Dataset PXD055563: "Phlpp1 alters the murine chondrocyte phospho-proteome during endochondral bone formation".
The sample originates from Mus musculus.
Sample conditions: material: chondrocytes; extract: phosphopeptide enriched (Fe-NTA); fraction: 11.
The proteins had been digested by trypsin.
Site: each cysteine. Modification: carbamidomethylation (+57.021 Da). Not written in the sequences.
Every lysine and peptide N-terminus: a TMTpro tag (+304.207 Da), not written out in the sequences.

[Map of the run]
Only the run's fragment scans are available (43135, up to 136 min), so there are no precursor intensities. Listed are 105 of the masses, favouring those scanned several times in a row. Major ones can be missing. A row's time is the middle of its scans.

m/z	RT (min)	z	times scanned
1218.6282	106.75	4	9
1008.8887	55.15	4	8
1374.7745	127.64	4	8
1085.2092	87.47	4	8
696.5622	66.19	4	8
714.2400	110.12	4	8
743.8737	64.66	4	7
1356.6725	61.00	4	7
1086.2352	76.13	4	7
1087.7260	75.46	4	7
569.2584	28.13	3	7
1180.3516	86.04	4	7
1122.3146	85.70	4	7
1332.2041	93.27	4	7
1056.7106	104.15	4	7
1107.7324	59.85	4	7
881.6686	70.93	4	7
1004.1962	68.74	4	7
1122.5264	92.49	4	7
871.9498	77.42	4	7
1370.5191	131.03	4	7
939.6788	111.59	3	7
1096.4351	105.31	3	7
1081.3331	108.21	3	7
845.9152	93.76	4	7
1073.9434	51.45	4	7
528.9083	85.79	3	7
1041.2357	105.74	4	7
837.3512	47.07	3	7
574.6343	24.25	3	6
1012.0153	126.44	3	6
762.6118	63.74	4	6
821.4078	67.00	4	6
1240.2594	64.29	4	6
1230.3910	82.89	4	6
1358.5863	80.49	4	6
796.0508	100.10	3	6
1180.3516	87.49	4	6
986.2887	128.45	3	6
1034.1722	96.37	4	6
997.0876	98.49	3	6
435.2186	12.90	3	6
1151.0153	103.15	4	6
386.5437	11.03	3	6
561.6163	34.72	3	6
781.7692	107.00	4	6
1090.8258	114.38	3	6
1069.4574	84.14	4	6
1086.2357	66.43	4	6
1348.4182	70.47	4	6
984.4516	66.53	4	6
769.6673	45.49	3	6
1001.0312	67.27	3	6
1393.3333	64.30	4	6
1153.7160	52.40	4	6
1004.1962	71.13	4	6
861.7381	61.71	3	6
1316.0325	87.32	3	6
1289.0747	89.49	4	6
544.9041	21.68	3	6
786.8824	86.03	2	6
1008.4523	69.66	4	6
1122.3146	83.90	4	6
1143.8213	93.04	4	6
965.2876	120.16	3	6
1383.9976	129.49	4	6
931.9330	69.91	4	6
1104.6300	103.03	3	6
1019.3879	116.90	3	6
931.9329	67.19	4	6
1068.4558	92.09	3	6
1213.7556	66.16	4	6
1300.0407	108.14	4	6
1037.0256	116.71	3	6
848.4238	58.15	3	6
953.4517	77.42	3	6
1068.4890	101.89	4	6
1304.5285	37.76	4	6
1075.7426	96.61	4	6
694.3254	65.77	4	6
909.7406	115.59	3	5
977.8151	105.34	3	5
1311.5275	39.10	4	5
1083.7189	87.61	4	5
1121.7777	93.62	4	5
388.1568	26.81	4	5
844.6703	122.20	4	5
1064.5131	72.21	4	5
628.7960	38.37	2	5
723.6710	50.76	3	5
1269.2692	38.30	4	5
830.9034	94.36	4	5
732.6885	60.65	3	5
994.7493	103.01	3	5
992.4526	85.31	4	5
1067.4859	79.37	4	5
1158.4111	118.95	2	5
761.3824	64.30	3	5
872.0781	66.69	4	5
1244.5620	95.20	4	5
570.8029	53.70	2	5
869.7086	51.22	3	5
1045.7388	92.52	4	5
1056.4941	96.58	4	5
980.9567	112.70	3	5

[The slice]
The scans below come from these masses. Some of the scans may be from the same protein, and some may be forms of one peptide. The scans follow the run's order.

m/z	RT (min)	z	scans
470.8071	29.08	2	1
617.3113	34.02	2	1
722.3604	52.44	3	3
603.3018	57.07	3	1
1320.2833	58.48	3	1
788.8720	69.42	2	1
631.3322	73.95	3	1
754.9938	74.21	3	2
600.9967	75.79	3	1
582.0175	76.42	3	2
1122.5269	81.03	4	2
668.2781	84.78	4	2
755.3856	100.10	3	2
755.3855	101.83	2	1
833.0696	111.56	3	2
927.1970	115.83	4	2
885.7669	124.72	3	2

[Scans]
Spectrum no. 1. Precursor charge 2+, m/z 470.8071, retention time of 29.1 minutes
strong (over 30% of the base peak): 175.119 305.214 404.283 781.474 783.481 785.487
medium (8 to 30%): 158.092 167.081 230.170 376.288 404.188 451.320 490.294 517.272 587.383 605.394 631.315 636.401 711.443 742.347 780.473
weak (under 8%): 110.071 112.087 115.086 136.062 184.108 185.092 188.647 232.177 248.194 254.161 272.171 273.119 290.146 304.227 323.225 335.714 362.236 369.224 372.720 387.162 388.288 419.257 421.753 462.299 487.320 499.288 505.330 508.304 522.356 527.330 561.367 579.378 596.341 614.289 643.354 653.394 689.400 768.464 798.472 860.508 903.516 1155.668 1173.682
Top hit: not identified

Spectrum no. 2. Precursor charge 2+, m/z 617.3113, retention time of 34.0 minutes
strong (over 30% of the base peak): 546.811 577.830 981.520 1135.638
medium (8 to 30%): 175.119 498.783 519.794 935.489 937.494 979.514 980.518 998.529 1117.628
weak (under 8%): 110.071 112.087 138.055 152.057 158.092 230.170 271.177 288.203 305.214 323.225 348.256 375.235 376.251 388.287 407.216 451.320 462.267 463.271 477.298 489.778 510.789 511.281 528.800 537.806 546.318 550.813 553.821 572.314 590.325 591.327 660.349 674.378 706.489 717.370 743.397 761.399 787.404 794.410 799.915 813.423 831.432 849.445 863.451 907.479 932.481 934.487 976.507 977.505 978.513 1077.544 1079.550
Top hit: ATS(+79.97)QSSIR
Est. probability: 0.90
Close rivals: none found
Explained peaks: 175.12 y1, 288.20 y2, 375.24 y3, 462.27 y4, 590.33 y5, 376.25 b1, 477.30 b2, 158.09 y1-NH3, 271.18 y2-NH3, 572.31 y5-H2O, 546.32 b3-H3PO4, 674.38 b4-H3PO4, 348.26 a1, 112.09 immonium R-NH3, 305.21 intact tag

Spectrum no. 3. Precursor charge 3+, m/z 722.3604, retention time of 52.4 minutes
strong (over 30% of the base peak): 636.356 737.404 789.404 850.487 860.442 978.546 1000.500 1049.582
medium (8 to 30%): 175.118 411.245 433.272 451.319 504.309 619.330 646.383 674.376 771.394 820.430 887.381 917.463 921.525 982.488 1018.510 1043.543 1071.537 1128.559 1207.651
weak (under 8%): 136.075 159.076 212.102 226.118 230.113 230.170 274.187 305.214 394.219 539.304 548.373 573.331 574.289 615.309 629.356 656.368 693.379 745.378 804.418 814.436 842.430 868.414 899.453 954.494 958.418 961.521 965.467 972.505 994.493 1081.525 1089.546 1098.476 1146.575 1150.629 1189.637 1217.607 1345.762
Top hit: QAS(+79.97)TDAGTAGALTPQHVR
Est. probability: 0.85
Close rivals: QAST(+79.97)DAGTAGALTPQHVR - 0.15
These differ only in where the modification sits.
Explained peaks, taking the likeliest candidate: 175.12 y1, 274.19 y2, 411.25 y3, 539.30 y4, 636.36 y5, 737.40 y6, 850.49 y7, 921.53 y8, 978.55 y9, 1049.58 y10, 1150.63 y11, 1207.65 y12, 433.27 b1, 504.31 b2, 887.38 b5, 958.42 b6, 394.22 y3-NH3, 619.33 y5-NH3, 961.52 y9-NH3, 1189.64 y12-H2O, 573.33 b3-H3PO4, 674.38 b4-H3PO4, 789.40 b5-H3PO4, 860.44 b6-H3PO4, 917.46 b7-H3PO4, 1018.51 b8-H3PO4, 1098.48 b8-H2O, 1089.55 b9-H3PO4, 1146.58 b10-H3PO4, 1217.61 b11-H3PO4, 159.08 internal GT, 212.10 internal AGT-H2O, 226.12 internal PQ, 230.11 internal AGT, 305.21 intact tag

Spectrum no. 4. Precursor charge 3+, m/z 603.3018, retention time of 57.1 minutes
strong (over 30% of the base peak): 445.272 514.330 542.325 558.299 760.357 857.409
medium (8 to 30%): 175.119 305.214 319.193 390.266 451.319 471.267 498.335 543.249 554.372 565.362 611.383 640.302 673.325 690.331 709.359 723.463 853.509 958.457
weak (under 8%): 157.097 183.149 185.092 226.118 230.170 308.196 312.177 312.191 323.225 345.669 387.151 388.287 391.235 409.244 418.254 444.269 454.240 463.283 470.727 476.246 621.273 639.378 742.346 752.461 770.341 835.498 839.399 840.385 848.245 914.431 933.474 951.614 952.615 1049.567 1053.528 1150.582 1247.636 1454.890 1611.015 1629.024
Top hit: GT(+79.97)PPLTPSDSPQAR
Est. probability: 0.99
Close rivals: none found
Explained peaks: 175.12 y1, 471.27 y4, 558.30 y5, 673.33 y6, 760.36 y7, 857.41 y8, 958.46 y9, 543.25 b2, 640.30 b3, 454.24 y4-NH3, 742.35 y7-H2O, 839.40 y8-H2O, 840.39 y8-NH3, 470.73 y9-H2O(2+), 1053.53 y10-H2O, 1150.58 y11-H2O, 1247.64 y12-H2O, 445.27 b2-H3PO4, 542.33 b3-H3PO4, 639.38 b4-H3PO4, 752.46 b5-H3PO4, 853.51 b6-H3PO4, 933.47 b6-H2O, 157.10 internal PS-CO, 185.09 internal PS, 226.12 internal PQ, 308.20 internal PPL, 312.19 internal PLT, 387.15 internal PSDS, 409.24 internal PPLT, 305.21 intact tag

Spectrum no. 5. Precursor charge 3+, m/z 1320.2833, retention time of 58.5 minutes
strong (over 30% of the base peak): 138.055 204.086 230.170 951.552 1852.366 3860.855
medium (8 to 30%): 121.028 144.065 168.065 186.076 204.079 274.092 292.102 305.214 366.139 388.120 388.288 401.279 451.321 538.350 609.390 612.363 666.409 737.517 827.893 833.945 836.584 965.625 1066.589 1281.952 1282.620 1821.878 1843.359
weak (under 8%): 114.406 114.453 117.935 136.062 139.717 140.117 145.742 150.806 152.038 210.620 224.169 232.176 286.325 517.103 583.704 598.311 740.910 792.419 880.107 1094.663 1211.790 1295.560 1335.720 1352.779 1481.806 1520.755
Top hit: KVEEEQEADEEDVS(+79.97)EEEAEDREGASK
Est. probability: 0.99
Close rivals: none found
Explained peaks: 451.32 y1, 538.35 y2, 609.39 y3, 666.41 y4, 951.55 y6, 1066.59 y7, 598.31 y8(2+), 737.52 b1, 836.58 b2, 965.63 b3, 1094.66 b4, 612.36 b5(2+), 740.91 b7(2+), 833.95 b9(2+), 1821.88 y14-H3PO4, 305.21 intact tag

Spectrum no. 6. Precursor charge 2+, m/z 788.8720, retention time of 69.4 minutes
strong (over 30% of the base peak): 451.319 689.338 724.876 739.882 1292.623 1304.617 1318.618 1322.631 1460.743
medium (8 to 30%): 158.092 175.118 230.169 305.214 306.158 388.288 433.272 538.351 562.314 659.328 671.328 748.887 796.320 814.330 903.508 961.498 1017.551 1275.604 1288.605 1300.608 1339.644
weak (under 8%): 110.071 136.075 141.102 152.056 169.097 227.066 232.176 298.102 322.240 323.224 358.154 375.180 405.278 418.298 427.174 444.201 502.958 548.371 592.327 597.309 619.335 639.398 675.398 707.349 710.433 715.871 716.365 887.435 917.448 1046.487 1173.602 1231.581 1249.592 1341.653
Top hit: QELDLNSS(+79.97)MR
Est. probability: 0.95
Close rivals: none found
Explained peaks: 175.12 y1, 306.16 y2, 433.27 b1, 562.31 b2, 675.40 b3, 903.51 b5, 1017.55 b6, 158.09 y1-NH3, 375.18 y3-H3PO4, 689.34 y6-H3PO4, 917.45 y8-H3PO4, 1046.49 y9-H3PO4, 1173.60 b8-H3PO4, 405.28 a1, 739.88 parent-H3PO4(2+), 305.21 intact tag

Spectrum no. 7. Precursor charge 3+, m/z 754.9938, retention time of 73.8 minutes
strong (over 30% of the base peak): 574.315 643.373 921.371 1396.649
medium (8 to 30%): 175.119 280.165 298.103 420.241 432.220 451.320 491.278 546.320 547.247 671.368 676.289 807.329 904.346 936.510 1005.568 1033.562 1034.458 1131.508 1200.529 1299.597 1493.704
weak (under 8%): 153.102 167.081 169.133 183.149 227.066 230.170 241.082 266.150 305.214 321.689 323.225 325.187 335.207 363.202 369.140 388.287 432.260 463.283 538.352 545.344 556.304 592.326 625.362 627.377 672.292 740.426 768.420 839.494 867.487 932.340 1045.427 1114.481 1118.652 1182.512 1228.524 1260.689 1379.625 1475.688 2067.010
Top hit: DAT(+79.97)PPVS(+79.97)PINMEDQER
Est. probability: 0.99
Close rivals: none found
Explained peaks: 175.12 y1, 432.22 y3, 547.25 y4, 676.29 y5, 807.33 y6, 921.37 y7, 1034.46 y8, 1131.51 y9, 420.24 b1, 491.28 b2, 672.29 b3, 904.35 y7-NH3, 1114.48 y9-NH3, 1200.53 y10-H3PO4, 1299.60 y11-H3PO4, 1396.65 y12-H3PO4, 1493.70 y13-H3PO4, 574.32 b3-H3PO4, 671.37 b4-H3PO4, 768.42 b5-H3PO4, 867.49 b6-H3PO4, 463.28 a2, 325.19 internal PIN, 305.21 intact tag

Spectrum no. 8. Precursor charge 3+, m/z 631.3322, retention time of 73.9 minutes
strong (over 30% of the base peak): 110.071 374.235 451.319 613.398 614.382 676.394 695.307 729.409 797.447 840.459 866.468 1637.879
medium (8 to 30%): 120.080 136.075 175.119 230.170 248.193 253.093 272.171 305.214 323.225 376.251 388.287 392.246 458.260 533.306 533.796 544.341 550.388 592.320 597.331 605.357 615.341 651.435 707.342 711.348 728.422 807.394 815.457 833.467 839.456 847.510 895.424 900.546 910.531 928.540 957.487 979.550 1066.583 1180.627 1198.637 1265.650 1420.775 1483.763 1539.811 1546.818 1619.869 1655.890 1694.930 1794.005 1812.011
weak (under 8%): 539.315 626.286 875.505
Top hit: S(+79.97)PGSLSLHDYK
Est. probability: 0.99
Close rivals: none found
Explained peaks: 451.32 y1, 614.38 y2, 729.41 y3, 866.47 y4, 979.55 y5, 1066.58 y6, 533.80 y6(2+), 1420.78 y10, 626.29 b3, 615.34 b4-H3PO4, 695.31 b4-H2O, 728.42 b5-H3PO4, 815.46 b6-H3PO4, 895.42 b6-H2O, 928.54 b7-H3PO4, 533.31 b8-H3PO4(2+), 1180.63 b9-H3PO4, 253.09 internal HD, 110.07 immonium H, 136.08 immonium Y, 305.21 intact tag
Likely interfering peptide: ATAGAYIASQTVK, 3+, precursor 630.37. Ions: 550.39 y2, 605.36 b4, 651.44 y3, 676.39 b5, 839.46 b6

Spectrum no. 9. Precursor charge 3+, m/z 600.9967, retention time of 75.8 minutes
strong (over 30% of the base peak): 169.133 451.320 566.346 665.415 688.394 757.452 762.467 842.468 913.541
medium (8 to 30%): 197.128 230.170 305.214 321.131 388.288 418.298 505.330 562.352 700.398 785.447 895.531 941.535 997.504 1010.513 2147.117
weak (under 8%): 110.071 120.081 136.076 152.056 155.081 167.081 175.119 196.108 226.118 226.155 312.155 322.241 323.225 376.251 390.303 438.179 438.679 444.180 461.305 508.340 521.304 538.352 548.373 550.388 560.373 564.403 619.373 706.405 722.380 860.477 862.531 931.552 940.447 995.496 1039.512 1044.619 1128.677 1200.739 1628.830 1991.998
Top hit: LSGGS(+79.97)PGVPVDK
Est. probability: 0.99
Close rivals: none found
Explained peaks: 451.32 y1, 566.35 y2, 665.42 y3, 762.47 y4, 418.30 b1, 505.33 b2, 562.35 b3, 619.37 b4, 940.45 b7, 1039.51 b8, 688.39 b5-H3PO4, 785.45 b6-H3PO4, 842.47 b7-H3PO4, 941.54 b8-H3PO4, 390.30 a1, 155.08 internal PG, 169.13 internal VP-CO, 197.13 internal VP, 312.16 internal PVD, 305.21 intact tag

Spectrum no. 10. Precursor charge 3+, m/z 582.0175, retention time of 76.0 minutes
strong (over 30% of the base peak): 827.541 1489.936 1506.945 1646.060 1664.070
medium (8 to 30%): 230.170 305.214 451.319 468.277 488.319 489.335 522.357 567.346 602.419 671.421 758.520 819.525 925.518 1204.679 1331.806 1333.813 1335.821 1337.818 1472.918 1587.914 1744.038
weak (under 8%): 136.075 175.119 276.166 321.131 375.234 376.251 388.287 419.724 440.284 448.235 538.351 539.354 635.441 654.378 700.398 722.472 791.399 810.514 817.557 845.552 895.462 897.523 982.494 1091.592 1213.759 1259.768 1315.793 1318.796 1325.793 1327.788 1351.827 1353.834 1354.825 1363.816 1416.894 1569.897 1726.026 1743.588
Top hit: ALIRS(+79.97)PSLAK
Est. probability: 0.99
Close rivals: none found
Explained peaks: 451.32 y1, 522.36 y2, 635.44 y3, 722.47 y4, 819.53 y5, 376.25 b1, 489.34 b2, 602.42 b3, 758.52 b4, 925.52 b5, 827.54 b5-H3PO4, 1091.59 b7-H2O, 1204.68 b8-H2O, 897.52 a5, 1744.04 parent, 305.21 intact tag

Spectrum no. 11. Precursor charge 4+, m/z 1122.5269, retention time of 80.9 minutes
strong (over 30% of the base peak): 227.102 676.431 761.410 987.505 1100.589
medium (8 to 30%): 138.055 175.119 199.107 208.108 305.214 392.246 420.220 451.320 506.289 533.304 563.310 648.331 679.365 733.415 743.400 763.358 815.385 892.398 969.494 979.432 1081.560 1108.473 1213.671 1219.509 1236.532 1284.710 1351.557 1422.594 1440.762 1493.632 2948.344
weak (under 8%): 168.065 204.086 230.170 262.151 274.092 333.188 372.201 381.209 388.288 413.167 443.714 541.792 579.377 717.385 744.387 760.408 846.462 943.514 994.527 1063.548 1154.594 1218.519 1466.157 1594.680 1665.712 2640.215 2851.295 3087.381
Top hit: SNGPTPELLASS(+79.97)PPDNKSPDEATAADQESEDDLSASR
Est. probability: 0.65
Close rivals: SNGPTPELLASSPPDNKS(+79.97)PDEATAADQESEDDLSASR - 0.25; SNGPTPELLAS(+79.97)SPPDNKSPDEATAADQESEDDLSASR - 0.10
These differ only in where the modification sits.
Explained peaks, taking the likeliest candidate: 175.12 y1, 262.15 y2, 333.19 y3, 420.22 y4, 533.30 y5, 648.33 y6, 763.36 y7, 892.40 y8, 979.43 y9, 1108.47 y10, 1236.53 y11, 1351.56 y12, 1422.59 y13, 1493.63 y14, 1594.68 y15, 1665.71 y16, 2640.22 y22, 392.25 b1, 506.29 b2, 563.31 b3, 761.41 b5, 987.51 b7, 1100.59 b8, 1213.67 b9, 1284.71 b10, 1218.52 y11-H2O, 1219.51 y11-NH3, 743.40 b5-H2O, 744.39 b5-NH3, 969.49 b7-H2O, 1440.76 b12-H3PO4, 733.42 a5, 199.11 internal PT, 227.10 internal PE, 413.17 internal PDEA, 846.46 internal PDNKS, 943.51 internal PPDNKS, 305.21 intact tag

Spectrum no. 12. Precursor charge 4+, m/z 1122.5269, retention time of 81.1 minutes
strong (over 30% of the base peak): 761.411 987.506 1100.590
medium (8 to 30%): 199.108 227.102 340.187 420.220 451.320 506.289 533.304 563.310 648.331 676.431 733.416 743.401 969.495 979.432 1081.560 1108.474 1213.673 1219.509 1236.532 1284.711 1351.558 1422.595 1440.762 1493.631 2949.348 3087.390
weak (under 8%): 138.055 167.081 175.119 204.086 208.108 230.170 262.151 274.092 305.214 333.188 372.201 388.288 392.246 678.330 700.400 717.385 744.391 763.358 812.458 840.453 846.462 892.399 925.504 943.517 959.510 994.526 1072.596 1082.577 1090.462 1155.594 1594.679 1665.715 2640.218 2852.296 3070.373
Top hit: SNGPTPELLASS(+79.97)PPDNKSPDEATAADQESEDDLSASR
Est. probability: 0.80
Close rivals: SNGPTPELLAS(+79.97)SPPDNKSPDEATAADQESEDDLSASR - 0.15
These differ only in where the modification sits.
Explained peaks, taking the likeliest candidate: 175.12 y1, 262.15 y2, 333.19 y3, 420.22 y4, 533.30 y5, 648.33 y6, 763.36 y7, 892.40 y8, 979.43 y9, 1108.47 y10, 1236.53 y11, 1351.56 y12, 1422.60 y13, 1493.63 y14, 1594.68 y15, 1665.72 y16, 2640.22 y22, 2852.30 y24, 2949.35 y25, 392.25 b1, 506.29 b2, 563.31 b3, 761.41 b5, 987.51 b7, 1100.59 b8, 1213.67 b9, 1284.71 b10, 1090.46 y10-H2O, 1219.51 y11-NH3, 743.40 b5-H2O, 744.39 b5-NH3, 840.45 b6-H2O, 969.50 b7-H2O, 1082.58 b8-H2O, 1440.76 b12-H3PO4, 733.42 a5, 959.51 a7, 1072.60 a8, 199.11 internal PT, 227.10 internal PE, 340.19 internal PEL, 846.46 internal PDNKS, 943.52 internal PPDNKS, 305.21 intact tag

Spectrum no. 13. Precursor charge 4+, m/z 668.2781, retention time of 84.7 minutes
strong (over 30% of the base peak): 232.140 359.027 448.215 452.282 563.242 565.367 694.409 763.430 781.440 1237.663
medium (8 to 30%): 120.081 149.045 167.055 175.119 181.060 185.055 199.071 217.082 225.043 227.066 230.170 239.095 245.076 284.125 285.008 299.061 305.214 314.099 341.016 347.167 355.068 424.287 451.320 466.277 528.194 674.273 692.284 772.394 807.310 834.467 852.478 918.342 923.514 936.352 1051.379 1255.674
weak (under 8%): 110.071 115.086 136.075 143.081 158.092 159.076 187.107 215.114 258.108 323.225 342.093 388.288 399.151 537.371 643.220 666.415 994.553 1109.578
Top hit: FLESAAADVS(+79.97)DEDEDEDTDGR
Est. probability: 0.99
Close rivals: none found
Explained peaks: 175.12 y1, 232.14 y2, 347.17 y3, 448.22 y4, 563.24 y5, 692.28 y6, 807.31 y7, 936.35 y8, 1051.38 y9, 452.28 b1, 565.37 b2, 694.41 b3, 781.44 b4, 852.48 b5, 923.51 b6, 994.55 b7, 1109.58 b8, 158.09 y1-NH3, 215.11 y2-NH3, 674.27 y6-H2O, 918.34 y8-H2O, 763.43 b4-H2O, 834.47 b5-H2O, 424.29 a1, 537.37 a2, 666.42 a3, 115.09 internal AA-CO, 143.08 internal AA, 159.08 internal SA, 199.07 internal ES-H2O, 217.08 internal ES, 227.07 internal DE-H2O, 245.08 internal DE, 258.11 internal AAD, 120.08 immonium F, 305.21 intact tag

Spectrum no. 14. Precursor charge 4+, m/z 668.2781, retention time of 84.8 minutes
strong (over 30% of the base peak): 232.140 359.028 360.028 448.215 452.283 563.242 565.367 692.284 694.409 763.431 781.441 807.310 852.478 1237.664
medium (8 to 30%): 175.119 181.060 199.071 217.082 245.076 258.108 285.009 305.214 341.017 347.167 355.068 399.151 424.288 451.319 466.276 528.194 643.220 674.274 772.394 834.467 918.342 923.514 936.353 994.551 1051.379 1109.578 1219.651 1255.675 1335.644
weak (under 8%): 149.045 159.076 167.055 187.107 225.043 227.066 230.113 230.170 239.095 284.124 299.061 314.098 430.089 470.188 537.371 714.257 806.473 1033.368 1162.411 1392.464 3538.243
Same precursor as scan 13 and at about the same time. The peaks in common include that scan's y2, y3, y4, y5, y6, y7, y8 and y9.
Top hit: FLESAAADVS(+79.97)DEDEDEDTDGR
Est. probability: 0.99
Close rivals: none found
Explained peaks: 175.12 y1, 232.14 y2, 347.17 y3, 448.22 y4, 563.24 y5, 692.28 y6, 807.31 y7, 936.35 y8, 1051.38 y9, 452.28 b1, 565.37 b2, 694.41 b3, 781.44 b4, 852.48 b5, 923.51 b6, 994.55 b7, 1109.58 b8, 674.27 y6-H2O, 918.34 y8-H2O, 1033.37 y9-H2O, 1162.41 y10-H2O, 763.43 b4-H2O, 834.47 b5-H2O, 424.29 a1, 537.37 a2, 159.08 internal SA, 199.07 internal ES-H2O, 217.08 internal ES, 227.07 internal DE-H2O, 230.11 internal SAA, 245.08 internal DE, 258.11 internal AAD, 305.21 intact tag

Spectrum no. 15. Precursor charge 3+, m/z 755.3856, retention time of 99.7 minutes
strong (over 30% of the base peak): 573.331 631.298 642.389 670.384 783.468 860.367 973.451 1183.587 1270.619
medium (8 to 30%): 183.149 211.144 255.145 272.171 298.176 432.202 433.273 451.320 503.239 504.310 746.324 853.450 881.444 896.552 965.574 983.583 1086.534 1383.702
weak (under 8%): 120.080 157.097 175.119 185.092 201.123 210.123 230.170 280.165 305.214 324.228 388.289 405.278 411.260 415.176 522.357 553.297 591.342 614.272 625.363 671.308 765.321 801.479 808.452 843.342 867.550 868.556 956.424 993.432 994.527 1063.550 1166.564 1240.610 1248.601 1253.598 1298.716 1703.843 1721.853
Top hit: QAS(+79.97)PLISPLLNDQACPR
Est. probability: 0.99
Close rivals: none found
Explained peaks: 175.12 y1, 272.17 y2, 432.20 y3, 503.24 y4, 631.30 y5, 746.32 y6, 860.37 y7, 973.45 y8, 1086.53 y9, 1183.59 y10, 1270.62 y11, 1383.70 y12, 433.27 b1, 504.31 b2, 671.31 b3, 881.44 b5, 994.53 b6, 255.15 y2-NH3, 415.18 y3-NH3, 614.27 y5-NH3, 843.34 y7-NH3, 956.42 y8-NH3, 1166.56 y10-NH3, 1253.60 y11-NH3, 573.33 b3-H3PO4, 670.38 b4-H3PO4, 783.47 b5-H3PO4, 896.55 b6-H3PO4, 983.58 b7-H3PO4, 1063.55 b7-H2O, 405.28 a1, 853.45 a5, 157.10 internal SP-CO, 183.15 internal PL-CO, 185.09 internal SP, 201.12 internal IS, 211.14 internal PL, 280.17 internal ISP-H2O, 298.18 internal ISP, 324.23 internal PLI, 411.26 internal PLIS, 553.30 internal PLLND, 305.21 intact tag

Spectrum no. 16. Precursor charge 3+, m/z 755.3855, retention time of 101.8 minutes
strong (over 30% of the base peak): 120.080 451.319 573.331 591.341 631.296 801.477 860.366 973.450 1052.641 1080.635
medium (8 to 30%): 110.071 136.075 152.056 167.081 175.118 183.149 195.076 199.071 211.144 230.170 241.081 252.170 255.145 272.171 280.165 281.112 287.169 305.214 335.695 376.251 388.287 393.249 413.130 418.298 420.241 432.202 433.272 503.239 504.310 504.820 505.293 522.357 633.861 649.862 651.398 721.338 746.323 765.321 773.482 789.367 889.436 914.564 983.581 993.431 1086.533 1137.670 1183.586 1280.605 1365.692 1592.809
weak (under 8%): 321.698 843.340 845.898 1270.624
Same precursor as scan 15, but 2 min later. A modification may sit on another residue here, which would move the fragments between the two sites. The peaks in common include that scan's y3, y4, y5, y6, y7, y8, y9 and y10.
Top hit: QASPLIS(+79.97)PLLNDQACPR
Est. probability: 0.99
Close rivals: none found
Explained peaks: 175.12 y1, 272.17 y2, 432.20 y3, 503.24 y4, 631.30 y5, 746.32 y6, 860.37 y7, 973.45 y8, 1086.53 y9, 1183.59 y10, 433.27 b1, 504.31 b2, 591.34 b3, 801.48 b5, 914.56 b6, 255.15 y2-NH3, 843.34 y7-NH3, 1365.69 y12-H3PO4, 573.33 b3-H2O, 983.58 b7-H3PO4, 1080.64 b8-H3PO4, 773.48 a5, 183.15 internal PL-CO, 211.14 internal PL, 305.21 intact tag

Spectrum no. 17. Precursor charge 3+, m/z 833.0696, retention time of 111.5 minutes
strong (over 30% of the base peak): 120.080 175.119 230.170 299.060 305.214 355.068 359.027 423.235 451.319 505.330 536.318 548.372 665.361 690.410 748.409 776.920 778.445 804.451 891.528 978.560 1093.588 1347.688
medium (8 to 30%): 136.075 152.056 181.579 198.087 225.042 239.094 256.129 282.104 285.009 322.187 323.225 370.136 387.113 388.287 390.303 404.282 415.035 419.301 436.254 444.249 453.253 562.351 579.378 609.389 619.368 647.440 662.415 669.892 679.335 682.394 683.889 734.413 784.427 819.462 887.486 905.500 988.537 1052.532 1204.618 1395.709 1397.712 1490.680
Top hit: LSGQNTM(+15.99)GS(+79.97)QDSLLEITFR
Est. probability: 0.99
Close rivals: none found
Explained peaks: 175.12 y1, 322.19 y2, 423.24 y3, 536.32 y4, 665.36 y5, 778.45 y6, 891.53 y7, 978.56 y8, 1093.59 y9, 505.33 b2, 562.35 b3, 690.41 b4, 804.45 b5, 905.50 b6, 1052.53 b7, 1204.62 y10-NH3, 1347.69 y12-H3PO4, 887.49 b6-H2O, 988.54 b7-CH4SO, 390.30 a1, 662.42 a4, 120.08 immonium F, 305.21 intact tag

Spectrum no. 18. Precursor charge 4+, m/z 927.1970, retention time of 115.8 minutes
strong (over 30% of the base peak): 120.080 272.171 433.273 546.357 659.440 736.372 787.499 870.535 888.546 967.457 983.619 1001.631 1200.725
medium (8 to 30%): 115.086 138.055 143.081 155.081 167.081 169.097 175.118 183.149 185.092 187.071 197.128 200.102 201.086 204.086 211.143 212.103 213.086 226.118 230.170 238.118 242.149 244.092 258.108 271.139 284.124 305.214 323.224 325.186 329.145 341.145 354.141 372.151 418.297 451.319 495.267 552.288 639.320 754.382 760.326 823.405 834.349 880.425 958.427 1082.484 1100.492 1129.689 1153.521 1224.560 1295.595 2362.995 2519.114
Top hit: QLLQTLQAAEGEAAAAGAGDAAAAADSGSPSGPGS(+79.97)PR
Est. probability: 0.99
Close rivals: none found
Explained peaks: 175.12 y1, 272.17 y2, 834.35 y8, 433.27 b1, 546.36 b2, 659.44 b3, 787.50 b4, 888.55 b5, 1001.63 b6, 1129.69 b7, 1200.73 b8, 495.27 y5-H3PO4, 552.29 y6-H3PO4, 639.32 y7-H3PO4, 736.37 y8-H3PO4, 823.41 y9-H3PO4, 880.43 y10-H3PO4, 967.46 y11-H3PO4, 1082.48 y12-H3PO4, 1153.52 y13-H3PO4, 1224.56 y14-H3PO4, 1295.60 y15-H3PO4, 870.54 b5-H2O, 983.62 b6-H2O, 115.09 internal AA-CO, 143.08 internal AA, 155.08 internal GP, 167.08 internal SP-H2O, 185.09 internal SP, 187.07 internal EG, 200.10 internal QA, 201.09 internal AE, 212.10 internal GPG, 242.15 internal LQ, 244.09 internal AGD, 258.11 internal AEG, 271.14 internal QAA, 329.15 internal AAEG, 305.21 intact tag

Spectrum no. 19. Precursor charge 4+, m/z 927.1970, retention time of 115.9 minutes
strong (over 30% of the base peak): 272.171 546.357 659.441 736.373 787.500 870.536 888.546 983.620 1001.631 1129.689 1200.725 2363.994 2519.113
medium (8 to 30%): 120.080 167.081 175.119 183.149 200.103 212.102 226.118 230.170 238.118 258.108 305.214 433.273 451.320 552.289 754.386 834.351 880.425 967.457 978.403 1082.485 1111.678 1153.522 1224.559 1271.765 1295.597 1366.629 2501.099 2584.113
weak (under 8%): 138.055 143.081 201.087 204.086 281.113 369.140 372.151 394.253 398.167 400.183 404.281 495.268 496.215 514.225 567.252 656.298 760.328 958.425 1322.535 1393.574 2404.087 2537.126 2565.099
The same precursor as scan 18 and at about the same time. The peaks in common include scan 18's b4, b5, b6, b7, b8, y1, y2 and y8.
Top hit: QLLQTLQAAEGEAAAAGAGDAAAAADSGSPSGPGS(+79.97)PR
Est. probability: 0.99
Close rivals: none found
Explained peaks: 175.12 y1, 272.17 y2, 834.35 y8, 978.40 y10, 1322.54 y14, 1393.57 y15, 433.27 b1, 546.36 b2, 659.44 b3, 787.50 b4, 888.55 b5, 1001.63 b6, 1129.69 b7, 1200.73 b8, 1271.77 b9, 495.27 y5-H3PO4, 552.29 y6-H3PO4, 736.37 y8-H3PO4, 880.43 y10-H3PO4, 967.46 y11-H3PO4, 1082.49 y12-H3PO4, 1153.52 y13-H3PO4, 1224.56 y14-H3PO4, 1295.60 y15-H3PO4, 1366.63 y16-H3PO4, 870.54 b5-H2O, 983.62 b6-H2O, 1111.68 b7-H2O, 143.08 internal AA, 200.10 internal QA, 201.09 internal AE, 212.10 internal GPG, 258.11 internal AEG, 400.18 internal QAAE, 305.21 intact tag

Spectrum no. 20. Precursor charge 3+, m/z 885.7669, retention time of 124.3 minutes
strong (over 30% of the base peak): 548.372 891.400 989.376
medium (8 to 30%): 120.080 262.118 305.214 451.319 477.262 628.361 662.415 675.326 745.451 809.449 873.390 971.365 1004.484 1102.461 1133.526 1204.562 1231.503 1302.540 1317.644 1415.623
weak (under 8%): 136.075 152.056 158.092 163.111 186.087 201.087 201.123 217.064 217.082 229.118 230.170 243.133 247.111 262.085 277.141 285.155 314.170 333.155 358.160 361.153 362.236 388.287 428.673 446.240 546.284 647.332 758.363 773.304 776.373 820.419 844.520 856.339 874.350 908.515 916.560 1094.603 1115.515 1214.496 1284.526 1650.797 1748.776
Top hit: GDS(+79.97)ETDLEALFNAVM(+15.99)NPK
Est. probability: 0.99
Close rivals: none found
Explained peaks: 451.32 y1, 548.37 y2, 662.42 y3, 809.45 y4, 908.52 y5, 362.24 b1, 477.26 b2, 773.30 b4, 874.35 b5, 989.38 b6, 1102.46 b7, 1231.50 b8, 1302.54 b9, 1415.62 b10, 745.45 y4-CH4SO, 844.52 y5-CH4SO, 546.28 b3-H3PO4, 675.33 b4-H3PO4, 776.37 b5-H3PO4, 856.34 b5-H2O, 891.40 b6-H3PO4, 971.37 b6-H2O, 1004.48 b7-H3PO4, 1133.53 b8-H3PO4, 1204.56 b9-H3PO4, 1284.53 b9-H2O, 1317.64 b10-H3PO4, 158.09 internal NA-CO, 186.09 internal NA, 201.09 internal EA, 201.12 internal DL-CO, 217.08 internal TD, 229.12 internal DL, 243.13 internal LE, 247.11 internal VM(+15.99), 262.09 internal M(+15.99)N, 262.12 internal FN, 285.16 internal NAV, 314.17 internal LEA, 333.16 internal FNA, 358.16 internal DLE, 361.15 internal VM(+15.99)N, 446.24 internal ALFN, 120.08 immonium F, 305.21 intact tag

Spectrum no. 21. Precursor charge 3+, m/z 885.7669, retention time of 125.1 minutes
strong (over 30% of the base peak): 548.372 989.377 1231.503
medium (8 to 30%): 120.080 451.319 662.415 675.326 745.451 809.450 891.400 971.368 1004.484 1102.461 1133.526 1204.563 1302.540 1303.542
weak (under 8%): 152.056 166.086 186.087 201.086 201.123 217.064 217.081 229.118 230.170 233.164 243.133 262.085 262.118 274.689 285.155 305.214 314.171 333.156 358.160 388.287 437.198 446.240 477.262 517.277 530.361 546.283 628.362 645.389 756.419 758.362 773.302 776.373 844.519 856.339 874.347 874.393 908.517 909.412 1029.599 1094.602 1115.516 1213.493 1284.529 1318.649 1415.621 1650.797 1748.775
The same precursor as scan 20. Recurring here: scan 20's b8, b9, b10, y1, y2, y3, y4 and y5.
Top hit: GDS(+79.97)ETDLEALFNAVM(+15.99)NPK
Est. probability: 0.99
Close rivals: none found
Explained peaks: 451.32 y1, 548.37 y2, 274.69 y2(2+), 662.42 y3, 809.45 y4, 908.52 y5, 477.26 b2, 773.30 b4, 874.35 b5, 989.38 b6, 1102.46 b7, 1231.50 b8, 1302.54 b9, 1415.62 b10, 530.36 y2-H2O, 645.39 y3-NH3, 745.45 y4-CH4SO, 844.52 y5-CH4SO, 1029.60 y7-CH4SO, 546.28 b3-H3PO4, 675.33 b4-H3PO4, 776.37 b5-H3PO4, 856.34 b5-H2O, 891.40 b6-H3PO4, 971.37 b6-H2O, 1004.48 b7-H3PO4, 1133.53 b8-H3PO4, 1213.49 b8-H2O, 1204.56 b9-H3PO4, 1284.53 b9-H2O, 186.09 internal NA, 201.09 internal EA, 201.12 internal DL-CO, 217.08 internal TD, 229.12 internal DL, 243.13 internal LE, 262.09 internal M(+15.99)N, 262.12 internal FN, 285.16 internal NAV, 314.17 internal LEA, 333.16 internal FNA, 358.16 internal DLE, 446.24 internal ALFN, 120.08 immonium F, 305.21 intact tag

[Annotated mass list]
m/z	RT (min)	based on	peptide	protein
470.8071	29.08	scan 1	unlabelled	-
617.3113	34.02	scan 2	ATS(+79.97)QSSIR	Tmx1
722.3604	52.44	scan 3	QAS(+79.97)TDAGTAGALTPQHVR (site uncertain)	Yap1
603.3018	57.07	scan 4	GT(+79.97)PPLTPSDSPQAR	Zcchc8
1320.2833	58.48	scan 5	KVEEEQEADEEDVS(+79.97)EEEAEDREGASK	Tmx1
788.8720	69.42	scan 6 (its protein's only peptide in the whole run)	QELDLNSS(+79.97)MR	Pals1 (rests on one peptide)
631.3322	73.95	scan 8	S(+79.97)PGSLSLHDYK	Junb
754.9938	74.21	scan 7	DAT(+79.97)PPVS(+79.97)PINMEDQER	Junb
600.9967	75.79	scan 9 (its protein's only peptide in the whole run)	LSGGS(+79.97)PGVPVDK	Mthfd1l (rests on one peptide)
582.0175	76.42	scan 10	ALIRS(+79.97)PSLAK	Ldlrap1
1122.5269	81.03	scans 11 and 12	SNGPTPELLASS(+79.97)PPDNKSPDEATAADQESEDDLSASR (site uncertain)	Farp1
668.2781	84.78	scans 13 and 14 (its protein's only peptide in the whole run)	FLESAAADVS(+79.97)DEDEDEDTDGR	Strn (rests on one peptide)
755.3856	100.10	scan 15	QAS(+79.97)PLISPLLNDQACPR	Farp1
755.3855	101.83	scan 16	QASPLIS(+79.97)PLLNDQACPR	Farp1
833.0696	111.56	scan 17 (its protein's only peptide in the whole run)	LSGQNTM(+15.99)GS(+79.97)QDSLLEITFR	Nos1ap (rests on one peptide)
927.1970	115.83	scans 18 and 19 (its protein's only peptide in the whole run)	QLLQTLQAAEGEAAAAGAGDAAAAADSGSPSGPGS(+79.97)PR	Six5 (rests on one peptide)
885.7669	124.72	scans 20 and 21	GDS(+79.97)ETDLEALFNAVM(+15.99)NPK	Yap1

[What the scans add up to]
- Scans 2 and 5: 2 peptides of Thioredoxin-related transmembrane protein 1 (Tmx1, Q8VBT0). These scans cover residues 232-265 of its 278 residues.
- Scans 3, 20 and 21: 2 peptides of Transcriptional coactivator YAP1 (Yap1, P46938). These scans cover residues 44-61 and 92-109 of its 488 residues.
- Scans 7 and 8: 2 peptides of Transcription factor JunB (Junb, P09450). These scans cover residues 23-33 and 250-265 of its 344 residues.
- Scans 11, 12, 15 and 16: 2 peptides of FERM, ARHGEF and pleckstrin domain-containing protein 1 (Farp1, F8VPU2). These scans cover residues 510-526 and 864-900 of its 1048 residues.